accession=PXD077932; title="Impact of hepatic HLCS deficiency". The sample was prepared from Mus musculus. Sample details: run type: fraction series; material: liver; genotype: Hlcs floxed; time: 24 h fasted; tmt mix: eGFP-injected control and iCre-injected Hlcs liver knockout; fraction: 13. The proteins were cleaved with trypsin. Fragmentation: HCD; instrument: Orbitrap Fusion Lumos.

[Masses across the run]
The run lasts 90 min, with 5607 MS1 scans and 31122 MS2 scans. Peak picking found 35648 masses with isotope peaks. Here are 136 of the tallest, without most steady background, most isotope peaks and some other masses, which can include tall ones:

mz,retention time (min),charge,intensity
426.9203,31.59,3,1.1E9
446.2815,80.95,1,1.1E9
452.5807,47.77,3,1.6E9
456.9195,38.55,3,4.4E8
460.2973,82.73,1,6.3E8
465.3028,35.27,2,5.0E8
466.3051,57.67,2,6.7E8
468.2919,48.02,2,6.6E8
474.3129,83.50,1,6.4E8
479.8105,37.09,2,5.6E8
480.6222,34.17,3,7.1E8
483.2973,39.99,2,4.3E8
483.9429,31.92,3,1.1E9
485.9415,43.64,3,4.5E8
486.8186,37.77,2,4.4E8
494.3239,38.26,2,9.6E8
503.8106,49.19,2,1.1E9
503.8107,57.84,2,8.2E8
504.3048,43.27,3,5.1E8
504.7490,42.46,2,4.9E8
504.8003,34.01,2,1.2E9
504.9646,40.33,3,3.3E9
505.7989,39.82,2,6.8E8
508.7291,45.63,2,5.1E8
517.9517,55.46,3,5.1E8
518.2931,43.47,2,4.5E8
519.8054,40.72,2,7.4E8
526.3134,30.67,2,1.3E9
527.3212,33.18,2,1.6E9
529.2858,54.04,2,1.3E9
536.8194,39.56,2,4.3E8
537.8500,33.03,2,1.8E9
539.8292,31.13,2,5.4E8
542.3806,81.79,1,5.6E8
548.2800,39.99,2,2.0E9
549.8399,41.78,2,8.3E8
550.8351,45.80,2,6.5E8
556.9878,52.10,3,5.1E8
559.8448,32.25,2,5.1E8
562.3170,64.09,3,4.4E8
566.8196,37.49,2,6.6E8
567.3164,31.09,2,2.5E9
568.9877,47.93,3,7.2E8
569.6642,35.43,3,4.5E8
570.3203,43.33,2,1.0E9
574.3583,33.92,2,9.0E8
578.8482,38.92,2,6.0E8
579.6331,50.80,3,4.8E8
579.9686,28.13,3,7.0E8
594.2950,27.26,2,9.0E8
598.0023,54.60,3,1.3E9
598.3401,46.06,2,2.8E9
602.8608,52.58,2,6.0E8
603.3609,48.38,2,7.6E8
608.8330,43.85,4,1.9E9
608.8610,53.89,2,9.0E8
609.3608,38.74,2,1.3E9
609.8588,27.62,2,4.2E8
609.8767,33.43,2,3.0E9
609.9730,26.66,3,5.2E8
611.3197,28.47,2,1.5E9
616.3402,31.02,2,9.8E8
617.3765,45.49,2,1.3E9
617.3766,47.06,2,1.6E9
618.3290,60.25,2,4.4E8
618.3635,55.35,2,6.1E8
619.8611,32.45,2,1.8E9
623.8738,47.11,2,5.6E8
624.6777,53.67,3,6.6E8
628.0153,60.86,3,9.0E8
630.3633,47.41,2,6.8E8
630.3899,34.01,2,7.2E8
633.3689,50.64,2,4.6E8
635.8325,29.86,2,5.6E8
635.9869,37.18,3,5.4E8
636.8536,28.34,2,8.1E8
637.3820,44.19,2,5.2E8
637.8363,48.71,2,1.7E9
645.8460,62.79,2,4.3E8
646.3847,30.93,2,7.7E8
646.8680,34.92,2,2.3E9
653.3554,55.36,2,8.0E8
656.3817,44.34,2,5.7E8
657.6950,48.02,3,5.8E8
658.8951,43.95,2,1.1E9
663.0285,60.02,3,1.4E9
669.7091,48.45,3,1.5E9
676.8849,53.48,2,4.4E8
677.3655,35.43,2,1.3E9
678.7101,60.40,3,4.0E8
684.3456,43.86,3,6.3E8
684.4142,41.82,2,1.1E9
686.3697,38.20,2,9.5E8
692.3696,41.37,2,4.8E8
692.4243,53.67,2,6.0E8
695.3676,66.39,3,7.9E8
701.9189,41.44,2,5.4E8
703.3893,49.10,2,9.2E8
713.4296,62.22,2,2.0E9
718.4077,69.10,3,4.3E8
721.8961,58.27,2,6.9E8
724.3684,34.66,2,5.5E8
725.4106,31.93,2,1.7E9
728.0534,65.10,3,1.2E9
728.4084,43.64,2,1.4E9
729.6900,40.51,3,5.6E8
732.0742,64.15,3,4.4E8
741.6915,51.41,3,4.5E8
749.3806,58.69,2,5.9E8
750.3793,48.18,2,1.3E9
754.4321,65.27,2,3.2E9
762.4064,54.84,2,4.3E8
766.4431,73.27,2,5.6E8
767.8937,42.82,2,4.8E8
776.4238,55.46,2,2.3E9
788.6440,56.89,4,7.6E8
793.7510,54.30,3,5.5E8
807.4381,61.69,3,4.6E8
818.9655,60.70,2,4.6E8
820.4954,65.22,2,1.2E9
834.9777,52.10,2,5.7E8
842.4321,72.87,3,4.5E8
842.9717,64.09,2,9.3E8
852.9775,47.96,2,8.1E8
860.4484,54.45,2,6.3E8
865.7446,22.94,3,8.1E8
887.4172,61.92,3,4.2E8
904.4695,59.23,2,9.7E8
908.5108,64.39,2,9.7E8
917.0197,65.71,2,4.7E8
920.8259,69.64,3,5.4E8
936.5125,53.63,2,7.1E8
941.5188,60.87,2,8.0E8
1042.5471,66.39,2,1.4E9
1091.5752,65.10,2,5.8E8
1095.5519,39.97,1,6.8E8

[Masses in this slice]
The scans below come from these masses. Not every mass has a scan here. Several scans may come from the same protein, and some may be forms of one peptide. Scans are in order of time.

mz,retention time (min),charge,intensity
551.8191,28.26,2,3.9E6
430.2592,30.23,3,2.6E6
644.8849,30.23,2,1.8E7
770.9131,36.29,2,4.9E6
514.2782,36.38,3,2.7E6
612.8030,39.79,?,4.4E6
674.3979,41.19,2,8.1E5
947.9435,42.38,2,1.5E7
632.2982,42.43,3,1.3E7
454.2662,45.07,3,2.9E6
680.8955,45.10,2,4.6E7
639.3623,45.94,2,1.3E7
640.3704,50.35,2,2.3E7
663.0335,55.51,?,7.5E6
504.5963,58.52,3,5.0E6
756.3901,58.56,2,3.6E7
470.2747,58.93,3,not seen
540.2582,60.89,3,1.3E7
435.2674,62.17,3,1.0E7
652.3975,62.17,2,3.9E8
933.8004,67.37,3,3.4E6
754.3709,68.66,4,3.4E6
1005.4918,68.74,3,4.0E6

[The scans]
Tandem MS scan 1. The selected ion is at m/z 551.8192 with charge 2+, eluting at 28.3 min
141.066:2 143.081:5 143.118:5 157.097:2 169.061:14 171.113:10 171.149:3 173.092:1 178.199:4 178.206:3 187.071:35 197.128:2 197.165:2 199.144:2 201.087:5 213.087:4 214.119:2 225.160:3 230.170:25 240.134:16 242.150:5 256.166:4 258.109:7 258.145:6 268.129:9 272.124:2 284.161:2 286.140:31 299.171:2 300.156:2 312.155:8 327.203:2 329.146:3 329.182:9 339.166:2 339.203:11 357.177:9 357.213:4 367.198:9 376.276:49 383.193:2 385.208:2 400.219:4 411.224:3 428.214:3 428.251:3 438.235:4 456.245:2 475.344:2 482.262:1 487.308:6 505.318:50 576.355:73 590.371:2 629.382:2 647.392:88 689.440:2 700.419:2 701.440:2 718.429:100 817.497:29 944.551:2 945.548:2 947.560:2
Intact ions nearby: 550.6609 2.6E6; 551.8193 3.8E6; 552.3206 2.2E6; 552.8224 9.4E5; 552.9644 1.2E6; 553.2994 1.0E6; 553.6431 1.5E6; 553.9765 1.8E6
Top candidate: EGVVAAAEK[+229.1629]
How sure: high, 99%
Assigned peaks: 143.081: int(AA); 143.118: int(VA-CO); 157.097: int(GV); 169.061: b2-H2O+; 171.113: int(VA); 171.149: int(VV-CO); 173.092: int(AE-CO); 187.071: b2+; 199.144: int(VV); 201.087: int(AE); 214.119: int(AAA); 230.170: intact tag; 242.150: int(VAA); 256.166: int(GVV); 258.145: a3+; 268.129: b3-H2O+; 272.124: int(AAE); 286.140: b3+; 327.203: int(GVVA); 357.213: a4+; 367.198: b4-H2O+; 376.276: y1+; 385.208: b4+; 428.251: a5+; 438.235: b5-H2O+; 456.245: b5+; 487.308: y2-H2O+; 505.318: y2+; 576.355: y3+; 629.382: y4-H2O+; 647.392: y4+; 700.419: y5-H2O+; 718.429: y5+; 817.497: y6+

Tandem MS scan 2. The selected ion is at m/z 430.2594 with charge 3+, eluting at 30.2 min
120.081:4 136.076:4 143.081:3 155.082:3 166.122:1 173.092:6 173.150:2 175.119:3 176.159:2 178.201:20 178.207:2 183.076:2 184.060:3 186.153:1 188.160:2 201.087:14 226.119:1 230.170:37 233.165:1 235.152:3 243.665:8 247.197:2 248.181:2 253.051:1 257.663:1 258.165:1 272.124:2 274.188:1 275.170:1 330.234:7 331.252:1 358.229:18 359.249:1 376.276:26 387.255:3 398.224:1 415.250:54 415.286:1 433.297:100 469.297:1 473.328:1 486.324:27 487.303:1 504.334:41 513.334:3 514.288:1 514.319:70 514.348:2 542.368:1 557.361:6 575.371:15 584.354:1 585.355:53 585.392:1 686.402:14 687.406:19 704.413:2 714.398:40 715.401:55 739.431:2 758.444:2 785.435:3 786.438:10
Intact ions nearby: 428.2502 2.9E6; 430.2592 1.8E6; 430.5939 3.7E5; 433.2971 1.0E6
Top candidate: [+229.1629]-QGVAEAAGK[+229.1629]
How sure: high, 99%
Assigned peaks: 143.081: int(AA); 173.092: int(AE-CO); 183.076: int(AE-H2O); 201.087: int(AE); 230.170: intact tag; 272.124: int(AEA); 330.234: a1+; 358.229: b1+; 359.249: y1-NH3+; 376.276: y1+; 387.255: a2+; 398.224: b2-NH3+; 415.250: b2+; 415.286: y2-H2O+; 433.297: y2+; 486.324: a3+; 487.303: y3-NH3+; 504.334: y3+; 514.319: b3+; 557.361: y4-H2O+; 575.371: y4+; 585.355: b4+; 686.402: y5-H2O+; 704.413: y5+; 714.398: b5+; 785.435: b6+

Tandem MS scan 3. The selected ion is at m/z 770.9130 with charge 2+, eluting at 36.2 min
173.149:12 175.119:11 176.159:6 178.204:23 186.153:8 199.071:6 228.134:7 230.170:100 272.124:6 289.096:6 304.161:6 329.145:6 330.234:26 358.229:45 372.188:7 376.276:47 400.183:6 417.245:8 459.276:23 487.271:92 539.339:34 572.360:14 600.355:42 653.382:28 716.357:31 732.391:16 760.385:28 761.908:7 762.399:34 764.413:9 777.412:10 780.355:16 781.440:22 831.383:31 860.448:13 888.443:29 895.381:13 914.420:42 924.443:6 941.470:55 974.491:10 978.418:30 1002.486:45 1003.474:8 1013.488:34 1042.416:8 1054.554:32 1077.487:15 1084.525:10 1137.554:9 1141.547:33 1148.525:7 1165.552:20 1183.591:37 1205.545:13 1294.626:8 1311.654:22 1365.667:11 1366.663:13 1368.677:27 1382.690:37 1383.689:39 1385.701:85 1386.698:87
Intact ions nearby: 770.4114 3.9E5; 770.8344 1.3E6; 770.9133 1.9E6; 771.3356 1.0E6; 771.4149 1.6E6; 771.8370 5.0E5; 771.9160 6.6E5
Top candidate: [+229.1629]-QEIC[+57.0215]QNYK[+229.1629]
How sure: high, 99%
Assigned peaks: 230.170: intact tag; 289.096: int(C[+57.0215]Q); 330.234: a1+; 358.229: b1+; 376.276: y1+; 459.276: a2+; 487.271: b2+; 539.339: y2+; 572.360: a3+; 600.355: b3+; 653.382: y3+; 732.391: a4+; 760.385: b4+; 761.908: precursor-H2O++; 762.399: precursor-NH3++; 764.413: y4-NH3+; 781.440: y4+; 860.448: a5+; 888.443: b5+; 924.443: y5-NH3+; 941.470: y5+; 974.491: a6+; 1002.486: b6+; 1054.554: y6+; 1137.554: a7+; 1148.525: b7-NH3+; 1165.552: b7+; 1183.591: y7+

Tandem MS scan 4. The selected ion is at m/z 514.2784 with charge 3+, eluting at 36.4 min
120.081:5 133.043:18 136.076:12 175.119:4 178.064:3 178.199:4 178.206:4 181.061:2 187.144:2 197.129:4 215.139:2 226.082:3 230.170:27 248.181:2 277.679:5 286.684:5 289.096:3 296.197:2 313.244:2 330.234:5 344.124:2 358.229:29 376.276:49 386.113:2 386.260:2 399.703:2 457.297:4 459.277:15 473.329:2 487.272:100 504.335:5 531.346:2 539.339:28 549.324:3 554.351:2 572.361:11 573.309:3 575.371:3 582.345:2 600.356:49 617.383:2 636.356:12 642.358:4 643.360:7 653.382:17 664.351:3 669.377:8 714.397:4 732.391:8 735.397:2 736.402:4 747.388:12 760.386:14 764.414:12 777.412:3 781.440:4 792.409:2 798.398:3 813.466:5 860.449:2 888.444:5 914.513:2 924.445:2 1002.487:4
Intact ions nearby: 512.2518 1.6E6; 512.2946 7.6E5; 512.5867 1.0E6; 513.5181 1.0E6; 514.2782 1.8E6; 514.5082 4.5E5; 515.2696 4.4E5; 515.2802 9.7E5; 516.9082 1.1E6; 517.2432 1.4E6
The same neutral mass as scan 3, in a different charge state and at about the same time. Shared peaks include that scan's b3+, b4+, b5+, b6+, y1+, y2+, y3+ and y4+.
Top candidate: [+229.1629]-QEIC[+57.0215]QNYK[+229.1629]
How sure: high, 99%
Assigned peaks: 133.043: C(cam) immonium; 136.076: Y immonium; 230.170: intact tag; 289.096: int(C[+57.0215]Q); 330.234: a1+; 358.229: b1+; 376.276: y1+; 459.277: a2+; 487.272: b2+; 539.339: y2+; 572.361: a3+; 582.345: b3-H2O+; 600.356: b3+; 636.356: y3-NH3+; 653.382: y3+; 732.391: a4+; 760.386: b4+; 764.414: y4-NH3+; 781.440: y4+; 860.449: a5+; 888.444: b5+; 924.445: y5-NH3+; 1002.487: b6+

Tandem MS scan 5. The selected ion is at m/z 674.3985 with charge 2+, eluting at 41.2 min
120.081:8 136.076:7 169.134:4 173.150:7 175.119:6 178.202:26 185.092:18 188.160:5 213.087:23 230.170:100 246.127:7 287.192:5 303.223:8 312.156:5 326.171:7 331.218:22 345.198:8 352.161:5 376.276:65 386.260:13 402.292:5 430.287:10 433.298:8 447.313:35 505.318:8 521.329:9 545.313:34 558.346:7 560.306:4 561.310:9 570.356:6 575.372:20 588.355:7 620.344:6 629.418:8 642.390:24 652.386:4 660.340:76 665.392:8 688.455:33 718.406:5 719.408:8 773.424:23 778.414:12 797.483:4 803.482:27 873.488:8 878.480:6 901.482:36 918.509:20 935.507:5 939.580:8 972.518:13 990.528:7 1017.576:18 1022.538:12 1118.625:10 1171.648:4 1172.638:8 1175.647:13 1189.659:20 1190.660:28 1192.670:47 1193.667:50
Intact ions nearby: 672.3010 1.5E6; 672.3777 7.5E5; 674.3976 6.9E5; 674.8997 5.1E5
Top candidate: [+229.1629]-TVDDLQAK[+229.1629]
How sure: high, 99%
Assigned peaks: 230.170: intact tag; 303.223: a1+; 331.218: b1+; 376.276: y1+; 402.292: a2+; 430.287: b2+; 447.313: y2+; 545.313: b3+; 558.346: y3-NH3+; 575.372: y3+; 660.340: b4+; 665.392: precursor-H2O++; 688.455: y4+; 773.424: b5+; 803.482: y5+; 873.488: a6+; 901.482: b6+; 918.509: y6+; 972.518: b7+; 1017.576: y7+

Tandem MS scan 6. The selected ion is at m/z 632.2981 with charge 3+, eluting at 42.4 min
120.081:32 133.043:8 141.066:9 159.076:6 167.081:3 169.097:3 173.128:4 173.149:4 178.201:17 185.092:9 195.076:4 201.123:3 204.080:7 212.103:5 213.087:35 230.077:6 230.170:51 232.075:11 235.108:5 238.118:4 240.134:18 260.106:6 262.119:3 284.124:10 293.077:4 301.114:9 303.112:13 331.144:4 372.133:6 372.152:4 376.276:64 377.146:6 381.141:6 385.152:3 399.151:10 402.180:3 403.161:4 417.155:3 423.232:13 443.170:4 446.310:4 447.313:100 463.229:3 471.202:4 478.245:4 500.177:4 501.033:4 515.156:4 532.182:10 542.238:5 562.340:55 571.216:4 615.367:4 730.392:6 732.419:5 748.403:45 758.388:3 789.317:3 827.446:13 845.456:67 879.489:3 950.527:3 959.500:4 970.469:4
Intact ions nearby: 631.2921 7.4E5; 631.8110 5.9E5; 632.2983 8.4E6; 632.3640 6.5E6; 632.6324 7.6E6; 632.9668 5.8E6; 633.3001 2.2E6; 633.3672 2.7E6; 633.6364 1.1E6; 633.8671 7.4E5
Top candidate: GTVC[+57.0215]AANDFNPDADAK[+229.1629]
How sure: high, 99%
Assigned peaks: 120.081: F immonium; 133.043: C(cam) immonium; 141.066: b2-H2O+; 159.076: b2+; 173.128: int(TV-CO); 185.092: int(PD-CO); 201.123: int(TV); 204.080: int(C[+57.0215]A-CO); 212.103: int(NP); 213.087: int(PD); 230.077: int(ND); 230.170: intact tag; 232.075: int(C[+57.0215]A); 240.134: b3-H2O+; 260.106: int(VC[+57.0215]); 262.119: int(FN); 284.124: int(PDA); 301.114: int(AND); 303.112: int(C[+57.0215]AA); 331.144: int(VC[+57.0215]A); 372.152: int(AAND); 376.276: y1+; 377.146: int(NDF); 399.151: int(PDAD); 402.180: int(VC[+57.0215]AA); 417.155: int(C[+57.0215]AAN); 423.232: y6++; 447.313: y2+; 471.202: b5-H2O+; 542.238: b6-H2O+; 562.340: y3+; 615.367: y4-H2O+; 730.392: y5-H2O+; 748.403: y5+; 789.317: b8+; 827.446: y6-H2O+; 845.456: y6+; 959.500: y7+

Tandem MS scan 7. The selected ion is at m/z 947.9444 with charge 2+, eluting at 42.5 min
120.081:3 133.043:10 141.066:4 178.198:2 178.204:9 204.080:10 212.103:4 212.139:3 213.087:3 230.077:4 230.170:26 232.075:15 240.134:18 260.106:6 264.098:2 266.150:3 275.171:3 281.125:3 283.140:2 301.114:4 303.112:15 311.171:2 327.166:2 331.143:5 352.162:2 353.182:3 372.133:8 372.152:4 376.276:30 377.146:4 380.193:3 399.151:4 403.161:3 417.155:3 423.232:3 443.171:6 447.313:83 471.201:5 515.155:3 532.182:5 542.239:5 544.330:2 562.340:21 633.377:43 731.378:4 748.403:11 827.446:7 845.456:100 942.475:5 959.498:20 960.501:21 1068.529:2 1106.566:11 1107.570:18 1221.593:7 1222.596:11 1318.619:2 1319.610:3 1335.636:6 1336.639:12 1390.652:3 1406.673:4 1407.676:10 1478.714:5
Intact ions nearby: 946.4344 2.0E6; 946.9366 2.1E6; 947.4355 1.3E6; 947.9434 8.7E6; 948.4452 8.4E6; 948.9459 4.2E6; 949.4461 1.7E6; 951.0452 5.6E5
Same neutral mass as scan 6, in a different charge state and at about the same time. Shared peaks include scan 6's y1+, y2+, y3+, y5+, y6+ and y7+.
Top candidate: GTVC[+57.0215]AANDFNPDADAK[+229.1629]
How sure: high, 99%
Assigned peaks: 120.081: F immonium; 133.043: C(cam) immonium; 141.066: b2-H2O+; 204.080: int(C[+57.0215]A-CO); 212.103: int(NP); 213.087: int(PD); 230.077: int(ND); 230.170: intact tag; 232.075: int(C[+57.0215]A); 240.134: b3-H2O+; 260.106: int(VC[+57.0215]); 301.114: int(AND); 303.112: int(C[+57.0215]AA); 331.143: int(VC[+57.0215]A); 372.152: int(AAND); 376.276: y1+; 377.146: int(NDF); 399.151: int(PDAD); 417.155: int(C[+57.0215]AAN); 447.313: y2+; 471.201: b5-H2O+; 542.239: b6-H2O+; 544.330: y3-H2O+; 562.340: y3+; 633.377: y4+; 731.378: y5-NH3+; 748.403: y5+; 827.446: y6-H2O+; 845.456: y6+; 942.475: y7-NH3+; 959.498: y7+; 960.501: y7+ isotope; 1106.566: y8+; 1221.593: y9+; 1318.619: y10-NH3+; 1335.636: y10+; 1406.673: y11+

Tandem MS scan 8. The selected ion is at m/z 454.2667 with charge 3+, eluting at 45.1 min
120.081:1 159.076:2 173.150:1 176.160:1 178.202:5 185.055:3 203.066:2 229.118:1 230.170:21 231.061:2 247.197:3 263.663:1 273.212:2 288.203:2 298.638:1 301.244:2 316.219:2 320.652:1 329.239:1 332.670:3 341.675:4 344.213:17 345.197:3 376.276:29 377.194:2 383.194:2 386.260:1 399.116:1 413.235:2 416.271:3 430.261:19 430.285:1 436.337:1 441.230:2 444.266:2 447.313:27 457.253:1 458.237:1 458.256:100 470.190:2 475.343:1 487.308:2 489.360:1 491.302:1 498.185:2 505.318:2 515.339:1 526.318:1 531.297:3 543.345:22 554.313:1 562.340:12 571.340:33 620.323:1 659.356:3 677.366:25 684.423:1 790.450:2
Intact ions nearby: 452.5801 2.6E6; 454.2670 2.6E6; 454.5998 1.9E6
Top candidate: [+229.1629]-NNLIDDAK[+229.1629]
How sure: high, 99%
Assigned peaks: 203.066: int(DD-CO); 229.118: int(ID); 230.170: intact tag; 231.061: int(DD); 316.219: a1+; 344.213: b1+; 376.276: y1+; 430.261: a2+; 430.285: y2-NH3+; 441.230: b2-NH3+; 447.313: y2+; 458.256: b2+; 543.345: a3+; 554.313: b3-NH3+; 562.340: y3+; 571.340: b3+; 659.356: y4-H2O+; 677.366: y4+; 684.423: b4+; 790.450: y5+

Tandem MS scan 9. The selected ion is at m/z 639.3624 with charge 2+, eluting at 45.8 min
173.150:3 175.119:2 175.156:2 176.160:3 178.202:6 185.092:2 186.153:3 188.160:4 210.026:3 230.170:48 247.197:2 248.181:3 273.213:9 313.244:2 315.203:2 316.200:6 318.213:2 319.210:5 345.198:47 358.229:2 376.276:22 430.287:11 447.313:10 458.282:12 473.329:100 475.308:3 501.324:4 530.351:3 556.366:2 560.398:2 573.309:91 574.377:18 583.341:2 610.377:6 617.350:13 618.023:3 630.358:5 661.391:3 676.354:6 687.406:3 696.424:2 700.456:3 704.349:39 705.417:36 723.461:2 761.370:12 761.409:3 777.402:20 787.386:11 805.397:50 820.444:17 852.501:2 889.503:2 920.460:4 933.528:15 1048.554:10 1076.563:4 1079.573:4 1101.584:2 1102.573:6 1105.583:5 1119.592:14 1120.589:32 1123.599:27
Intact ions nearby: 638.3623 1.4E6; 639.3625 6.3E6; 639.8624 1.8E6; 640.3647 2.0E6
Top candidate: [+229.1629]-DIDMTPK[+229.1629]
How sure: high, 99%
Assigned peaks: 230.170: intact tag; 345.198: b1+; 376.276: y1+; 430.287: a2+; 458.282: b2+; 473.329: y2+; 556.366: y3-H2O+; 573.309: b3+; 574.377: y3+; 630.358: precursor-H2O++; 676.354: a4+; 687.406: y4-H2O+; 704.349: b4+; 705.417: y4+; 777.402: a5+; 787.386: b5-H2O+; 805.397: b5+; 820.444: y5+; 933.528: y6+

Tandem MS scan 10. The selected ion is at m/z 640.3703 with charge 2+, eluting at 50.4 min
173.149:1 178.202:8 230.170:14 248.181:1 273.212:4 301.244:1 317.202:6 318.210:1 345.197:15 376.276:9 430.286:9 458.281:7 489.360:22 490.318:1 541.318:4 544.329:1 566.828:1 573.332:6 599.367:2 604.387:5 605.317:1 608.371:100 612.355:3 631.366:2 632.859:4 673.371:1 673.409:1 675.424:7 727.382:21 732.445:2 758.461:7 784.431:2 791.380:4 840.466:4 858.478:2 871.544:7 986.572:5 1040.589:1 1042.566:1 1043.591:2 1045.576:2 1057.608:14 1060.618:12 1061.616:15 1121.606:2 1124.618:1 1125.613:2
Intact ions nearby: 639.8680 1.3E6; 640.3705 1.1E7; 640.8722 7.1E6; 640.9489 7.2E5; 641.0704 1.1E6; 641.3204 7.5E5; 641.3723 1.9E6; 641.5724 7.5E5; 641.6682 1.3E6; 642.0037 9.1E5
Top candidate: [+229.1629]-DLM[+15.9949]ADLK[+229.1629]
How sure: high, 99%
Assigned peaks: 230.170: intact tag; 317.202: a1+; 345.197: b1+; 376.276: y1+; 430.286: a2+; 458.281: b2+; 489.360: y2+; 541.318: b3-CH4SO+; 604.387: y3+; 605.317: b3+; 608.371: precursor-CH4SO++; 612.355: b4-CH4SO+; 631.366: precursor-H2O++; 675.424: y4+; 727.382: b5-CH4SO+; 758.461: y5-CH4SO+; 791.380: b5+; 840.466: b6-CH4SO+; 871.544: y6-CH4SO+

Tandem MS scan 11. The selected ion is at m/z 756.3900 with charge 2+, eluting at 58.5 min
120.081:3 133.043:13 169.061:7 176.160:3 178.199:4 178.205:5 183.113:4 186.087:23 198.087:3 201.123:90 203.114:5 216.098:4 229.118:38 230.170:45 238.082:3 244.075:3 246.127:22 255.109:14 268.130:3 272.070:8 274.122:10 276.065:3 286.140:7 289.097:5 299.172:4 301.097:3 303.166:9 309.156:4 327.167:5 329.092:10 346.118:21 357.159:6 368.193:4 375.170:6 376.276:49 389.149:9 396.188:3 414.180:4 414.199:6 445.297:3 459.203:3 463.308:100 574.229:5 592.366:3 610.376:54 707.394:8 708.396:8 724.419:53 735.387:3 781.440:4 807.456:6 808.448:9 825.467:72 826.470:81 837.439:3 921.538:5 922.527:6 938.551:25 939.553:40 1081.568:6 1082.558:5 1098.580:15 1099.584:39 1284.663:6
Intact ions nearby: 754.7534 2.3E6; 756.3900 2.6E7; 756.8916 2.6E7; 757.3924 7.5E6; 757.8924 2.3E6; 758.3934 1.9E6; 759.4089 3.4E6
Top candidate: DIGQC[+57.0215]LTNFSK[+229.1629]
How sure: high, 99%
Assigned peaks: 120.081: F immonium; 133.043: C(cam) immonium; 186.087: int(GQ); 198.087: int(TN-H2O); 201.123: a2+; 216.098: int(TN); 229.118: b2+; 230.170: intact tag; 246.127: int(C[+57.0215]L-CO); 268.130: b3-H2O+; 274.122: int(C[+57.0215]L); 286.140: b3+; 289.097: int(QC[+57.0215]); 299.172: int(IGQ); 346.118: int(GQC[+57.0215]); 357.159: int(C[+57.0215]LT-H2O); 375.170: int(C[+57.0215]LT); 376.276: y1+; 396.188: b4-H2O+; 414.199: b4+; 445.297: y2-H2O+; 459.203: int(IGQC[+57.0215]); 463.308: y2+; 574.229: b5+; 592.366: y3-H2O+; 610.376: y3+; 707.394: y4-NH3+; 724.419: y4+; 807.456: y5-H2O+; 808.448: y5-NH3+; 825.467: y5+; 938.551: y6+; 1098.580: y7+

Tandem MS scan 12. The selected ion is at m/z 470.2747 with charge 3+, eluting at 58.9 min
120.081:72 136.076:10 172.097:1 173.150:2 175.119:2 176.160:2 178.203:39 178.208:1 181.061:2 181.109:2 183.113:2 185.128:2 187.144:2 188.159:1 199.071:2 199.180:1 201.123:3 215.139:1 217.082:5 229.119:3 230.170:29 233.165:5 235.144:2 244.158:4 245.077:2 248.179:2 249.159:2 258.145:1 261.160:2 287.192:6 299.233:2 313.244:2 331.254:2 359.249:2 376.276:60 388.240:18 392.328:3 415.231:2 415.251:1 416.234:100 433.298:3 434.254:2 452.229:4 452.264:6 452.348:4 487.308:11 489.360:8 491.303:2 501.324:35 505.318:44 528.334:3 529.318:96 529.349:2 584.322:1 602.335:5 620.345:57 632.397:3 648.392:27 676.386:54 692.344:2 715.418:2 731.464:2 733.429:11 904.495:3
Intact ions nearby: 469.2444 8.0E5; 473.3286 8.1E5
Top candidate: [+229.1629]-GEIFLDEK[+229.1629]
How sure: high, 99%
Assigned peaks: 120.081: F immonium; 201.123: int(LD-CO); 217.082: int(DE-CO); 229.119: int(LD); 230.170: intact tag; 233.165: int(IF-CO); 244.158: y2-H2O++; 245.077: int(DE); 261.160: int(IF); 287.192: b1+; 359.249: y1-NH3+; 376.276: y1+; 388.240: a2+; 416.234: b2+; 487.308: y2-H2O+; 501.324: a3+; 505.318: y2+; 529.318: b3+; 602.335: y3-H2O+; 620.345: y3+; 648.392: a4+; 676.386: b4+; 715.418: y4-H2O+; 733.429: y4+; 904.495: b6+

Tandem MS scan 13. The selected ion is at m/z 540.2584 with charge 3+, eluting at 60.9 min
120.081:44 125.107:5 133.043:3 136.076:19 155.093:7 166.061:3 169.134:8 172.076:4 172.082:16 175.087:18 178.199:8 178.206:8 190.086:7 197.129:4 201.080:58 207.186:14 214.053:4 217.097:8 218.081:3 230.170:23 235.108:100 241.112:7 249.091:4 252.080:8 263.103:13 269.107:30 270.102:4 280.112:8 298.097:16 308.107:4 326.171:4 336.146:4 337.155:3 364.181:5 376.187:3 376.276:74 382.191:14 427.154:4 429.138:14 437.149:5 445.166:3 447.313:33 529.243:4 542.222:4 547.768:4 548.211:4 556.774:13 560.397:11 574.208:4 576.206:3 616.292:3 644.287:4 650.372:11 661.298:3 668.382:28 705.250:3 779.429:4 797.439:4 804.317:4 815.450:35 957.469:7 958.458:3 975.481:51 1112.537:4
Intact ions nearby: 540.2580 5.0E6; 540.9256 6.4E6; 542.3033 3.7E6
Top candidate: DFIMHC[+57.0215]FEYK[+229.1629]
How sure: high, 99%
Assigned peaks: 120.081: F immonium; 133.043: C(cam) immonium; 136.076: Y immonium; 230.170: intact tag; 235.108: a2+; 241.112: int(MH-CO); 263.103: b2+; 269.107: int(MH); 270.102: int(HC[+57.0215]-CO); 280.112: int(C[+57.0215]F-CO); 298.097: int(HC[+57.0215]); 308.107: int(C[+57.0215]F); 376.187: b3+; 376.276: y1+; 382.191: int(IMH); 429.138: int(MHC[+57.0215]); 437.149: int(C[+57.0215]FE); 445.166: int(HC[+57.0215]F); 542.222: int(IMHC[+57.0215]); 547.768: y6-H2O++; 556.774: y6++; 574.208: int(HC[+57.0215]FE); 576.206: int(MHC[+57.0215]F); 616.292: a5+; 644.287: b5+; 650.372: y3-H2O+; 668.382: y3+; 797.439: y4-H2O+; 804.317: b6+; 815.450: y4+; 957.469: y5-H2O+; 958.458: y5-NH3+; 975.481: y5+; 1112.537: y6+

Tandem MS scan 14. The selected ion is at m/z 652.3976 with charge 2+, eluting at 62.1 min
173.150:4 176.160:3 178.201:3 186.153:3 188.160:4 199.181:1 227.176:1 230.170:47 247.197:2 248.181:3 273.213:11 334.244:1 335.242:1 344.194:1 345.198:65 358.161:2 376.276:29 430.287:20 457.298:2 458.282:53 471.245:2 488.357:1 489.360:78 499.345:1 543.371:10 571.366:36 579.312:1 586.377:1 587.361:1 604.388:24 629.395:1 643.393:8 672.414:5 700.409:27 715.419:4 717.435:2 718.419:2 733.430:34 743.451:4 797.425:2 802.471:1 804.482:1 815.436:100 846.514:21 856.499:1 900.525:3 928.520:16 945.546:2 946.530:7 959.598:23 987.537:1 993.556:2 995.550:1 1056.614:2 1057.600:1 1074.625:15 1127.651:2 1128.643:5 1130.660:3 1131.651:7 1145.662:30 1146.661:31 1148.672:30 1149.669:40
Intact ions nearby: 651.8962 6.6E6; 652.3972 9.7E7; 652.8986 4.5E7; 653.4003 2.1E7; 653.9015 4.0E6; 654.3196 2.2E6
Top candidate: [+229.1629]-DLIEDLK[+229.1629]
How sure: high, 99%
Assigned peaks: 199.181: int(LI-CO); 227.176: int(LI); 230.170: intact tag; 345.198: b1+; 358.161: int(IED); 376.276: y1+; 430.287: a2+; 458.282: b2+; 471.245: int(LIED); 489.360: y2+; 543.371: a3+; 571.366: b3+; 586.377: y3-H2O+; 587.361: y3-NH3+; 604.388: y3+; 643.393: precursor-H2O++; 672.414: a4+; 700.409: b4+; 715.419: y4-H2O+; 733.430: y4+; 797.425: b5-H2O+; 815.436: b5+; 846.514: y5+; 900.525: a6+; 928.520: b6+; 959.598: y6+

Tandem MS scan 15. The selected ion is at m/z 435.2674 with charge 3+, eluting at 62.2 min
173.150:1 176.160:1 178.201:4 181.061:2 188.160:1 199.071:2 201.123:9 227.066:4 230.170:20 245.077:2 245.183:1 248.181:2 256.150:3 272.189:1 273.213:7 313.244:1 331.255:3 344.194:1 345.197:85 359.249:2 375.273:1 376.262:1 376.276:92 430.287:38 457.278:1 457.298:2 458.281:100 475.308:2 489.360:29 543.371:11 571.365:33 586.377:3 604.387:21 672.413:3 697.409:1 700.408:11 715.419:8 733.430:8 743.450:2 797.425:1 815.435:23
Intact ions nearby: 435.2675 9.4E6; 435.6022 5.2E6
Same neutral mass as scan 14, at another charge and at about the same time. Recurring here: scan 14's b2+, b3+, b4+, b5+, y1+, y2+, y3+ and y4+.
Top candidate: [+229.1629]-DLIEDLK[+229.1629]
How sure: high, 99%
Assigned peaks: 227.066: int(ED-H2O); 230.170: intact tag; 245.077: int(ED); 245.183: y2++; 345.197: b1+; 359.249: y1-NH3+; 376.276: y1+; 430.287: a2+; 458.281: b2+; 489.360: y2+; 543.371: a3+; 571.365: b3+; 586.377: y3-H2O+; 604.387: y3+; 672.413: a4+; 700.408: b4+; 715.419: y4-H2O+; 733.430: y4+; 797.425: b5-H2O+; 815.435: b5+

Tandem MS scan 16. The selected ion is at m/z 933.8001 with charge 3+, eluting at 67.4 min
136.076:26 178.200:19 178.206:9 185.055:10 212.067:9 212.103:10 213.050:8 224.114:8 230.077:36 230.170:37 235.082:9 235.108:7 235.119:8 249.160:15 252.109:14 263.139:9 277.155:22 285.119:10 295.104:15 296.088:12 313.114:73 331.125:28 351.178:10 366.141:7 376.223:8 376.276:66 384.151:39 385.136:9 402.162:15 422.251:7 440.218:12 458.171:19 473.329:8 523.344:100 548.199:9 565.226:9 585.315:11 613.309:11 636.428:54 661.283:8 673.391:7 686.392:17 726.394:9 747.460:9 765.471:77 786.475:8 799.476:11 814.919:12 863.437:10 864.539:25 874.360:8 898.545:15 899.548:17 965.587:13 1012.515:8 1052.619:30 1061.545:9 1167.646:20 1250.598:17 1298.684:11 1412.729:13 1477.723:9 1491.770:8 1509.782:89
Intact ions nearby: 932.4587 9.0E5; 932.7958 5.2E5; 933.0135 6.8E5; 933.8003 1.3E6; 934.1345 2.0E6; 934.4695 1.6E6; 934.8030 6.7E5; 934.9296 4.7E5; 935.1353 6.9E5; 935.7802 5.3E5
Top candidate: DNTAYLYVVNHPNMDSTVEIFK[+229.1629]
How sure: high, 99%
Assigned peaks: 136.076: Y immonium; 212.067: b2-H2O+; 212.103: int(PN); 213.050: b2-NH3+; 224.114: int(NH-CO); 230.077: b2+; 230.170: intact tag; 235.108: int(AY); 235.119: int(HP); 249.160: int(YL-CO); 252.109: int(NH); 263.139: int(YV); 277.155: int(YL); 313.114: b3-H2O+; 331.125: b3+; 351.178: int(VNH); 376.223: int(LYV); 376.276: y1+; 384.151: b4-H2O+; 385.136: b4-NH3+; 402.162: b4+; 440.218: int(YLY); 458.171: int(PNMD); 523.344: y2+; 548.199: b5-NH3+; 565.226: b5+; 636.428: y3+; 661.283: b6-NH3+; 747.460: y4-H2O+; 765.471: y4+; 814.919: y12-H2O++; 864.539: y5+; 965.587: y6+; 1052.619: y7+; 1061.545: y16++; 1167.646: y8+; 1298.684: y9+; 1412.729: y10+; 1491.770: y11-H2O+; 1509.782: y11+

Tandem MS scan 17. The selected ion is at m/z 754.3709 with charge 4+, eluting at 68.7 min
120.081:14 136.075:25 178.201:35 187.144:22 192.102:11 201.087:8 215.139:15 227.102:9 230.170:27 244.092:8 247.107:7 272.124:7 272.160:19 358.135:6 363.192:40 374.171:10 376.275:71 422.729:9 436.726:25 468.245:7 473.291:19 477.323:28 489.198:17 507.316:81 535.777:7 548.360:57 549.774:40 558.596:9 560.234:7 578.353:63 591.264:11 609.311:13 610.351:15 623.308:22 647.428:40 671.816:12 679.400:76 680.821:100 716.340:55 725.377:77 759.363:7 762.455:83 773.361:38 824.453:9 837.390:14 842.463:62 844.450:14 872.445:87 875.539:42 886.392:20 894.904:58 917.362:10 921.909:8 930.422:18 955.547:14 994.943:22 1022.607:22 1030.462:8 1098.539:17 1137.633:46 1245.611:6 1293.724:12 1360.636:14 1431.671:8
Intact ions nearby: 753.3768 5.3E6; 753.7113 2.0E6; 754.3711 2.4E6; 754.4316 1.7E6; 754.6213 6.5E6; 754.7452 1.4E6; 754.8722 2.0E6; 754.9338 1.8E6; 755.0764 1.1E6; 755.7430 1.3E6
Top candidate: [+229.1629]-GSVHDFPEFDANQDAEALYTAMK[+229.1629]
How sure: high, 99%
Assigned peaks: 120.081: F immonium; 136.075: Y immonium; 201.087: int(AE); 227.102: int(PE); 230.170: intact tag; 244.092: int(QD); 272.124: int(AEA); 358.135: int(NQD); 363.192: b5++; 374.171: int(FPE); 376.275: y1+; 436.726: b6++; 473.291: b3+; 489.198: int(DFPE); 507.316: y2+; 549.774: b8++; 560.234: int(PEFDA); 578.353: y3+; 610.351: b4+; 623.308: b9++; 671.816: b10-H2O++; 679.400: y4+; 680.821: b10++; 716.340: b11++; 725.377: b5+; 773.361: b12++; 824.453: y5-H2O+; 837.390: b13++; 842.463: y5+; 844.450: a6+; 872.445: b6+; 886.392: b14-NH3++; 894.904: b14++; 921.909: b15-NH3++; 930.422: b15++; 955.547: y6+; 994.943: b16++; 1030.462: b17++; 1098.539: b8+; 1245.611: b9+; 1360.636: b10+; 1431.671: b11+

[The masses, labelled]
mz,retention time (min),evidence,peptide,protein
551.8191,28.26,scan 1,EGVVAAAEK[+229.1629],Snca (or a close relative)
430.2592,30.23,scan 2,[+229.1629]-QGVAEAAGK[+229.1629],Snca
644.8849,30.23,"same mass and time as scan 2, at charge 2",[+229.1629]-QGVAEAAGK[+229.1629],Snca
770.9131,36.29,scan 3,[+229.1629]-QEIC[+57.0215]QNYK[+229.1629],Anxa6
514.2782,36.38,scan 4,[+229.1629]-QEIC[+57.0215]QNYK[+229.1629],Anxa6
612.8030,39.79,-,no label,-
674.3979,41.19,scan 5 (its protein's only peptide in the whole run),[+229.1629]-TVDDLQAK[+229.1629],Sh3bp5 (rests on one peptide)
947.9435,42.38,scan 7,GTVC[+57.0215]AANDFNPDADAK[+229.1629],Anxa6
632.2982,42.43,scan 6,GTVC[+57.0215]AANDFNPDADAK[+229.1629],Anxa6
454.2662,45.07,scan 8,[+229.1629]-NNLIDDAK[+229.1629],Nudt7
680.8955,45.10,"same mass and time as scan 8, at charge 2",[+229.1629]-NNLIDDAK[+229.1629],Nudt7
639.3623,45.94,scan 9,[+229.1629]-DIDMTPK[+229.1629],Cyp2c40
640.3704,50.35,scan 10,[+229.1629]-DLM[+15.9949]ADLK[+229.1629],Anxa6
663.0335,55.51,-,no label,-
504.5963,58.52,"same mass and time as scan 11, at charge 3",DIGQC[+57.0215]LTNFSK[+229.1629],Cyp2c40
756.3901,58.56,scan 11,DIGQC[+57.0215]LTNFSK[+229.1629],Cyp2c40
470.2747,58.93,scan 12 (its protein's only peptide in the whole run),[+229.1629]-GEIFLDEK[+229.1629],Prxl2a (rests on one peptide)
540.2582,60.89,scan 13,DFIMHC[+57.0215]FEYK[+229.1629],Nudt7
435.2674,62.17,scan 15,[+229.1629]-DLIEDLK[+229.1629],Anxa6 (or a close relative)
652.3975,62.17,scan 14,[+229.1629]-DLIEDLK[+229.1629],Anxa6 (or a close relative)
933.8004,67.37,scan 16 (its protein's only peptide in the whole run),DNTAYLYVVNHPNMDSTVEIFK[+229.1629],Pon3 (rests on one peptide)
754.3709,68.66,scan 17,[+229.1629]-GSVHDFPEFDANQDAEALYTAMK[+229.1629],Anxa6
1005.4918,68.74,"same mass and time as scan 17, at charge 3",[+229.1629]-GSVHDFPEFDANQDAEALYTAMK[+229.1629],Anxa6

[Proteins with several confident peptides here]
- Scans 1 and 2: 2 peptides of Alpha-synuclein (Snca, O55042). These scans cover residues 13-21 and 24-32 of its 140 residues. 1 of the peptides could also come from a close relative.
- Scans 3, 4, 6, 7, 10, 14, 15 and 17: 5 peptides of Annexin A6 (Anxa6, P14824). These scans cover residues 12-34, 56-63, 69-75, 355-370 and 412-418 of its 673 residues. 1 of the peptides could also come from a close relative.
- Scans 8 and 13: 2 peptides of Peroxisomal coenzyme A diphosphatase NUDT7 (Nudt7, Q99P30). These scans cover residues 13-20 and 169-178 of its 236 residues.
- Scans 9 and 11: 2 peptides of Cytochrome P450 2C40 (Cyp2c40, P56657). These scans cover residues 49-59 and 466-472 of its 491 residues.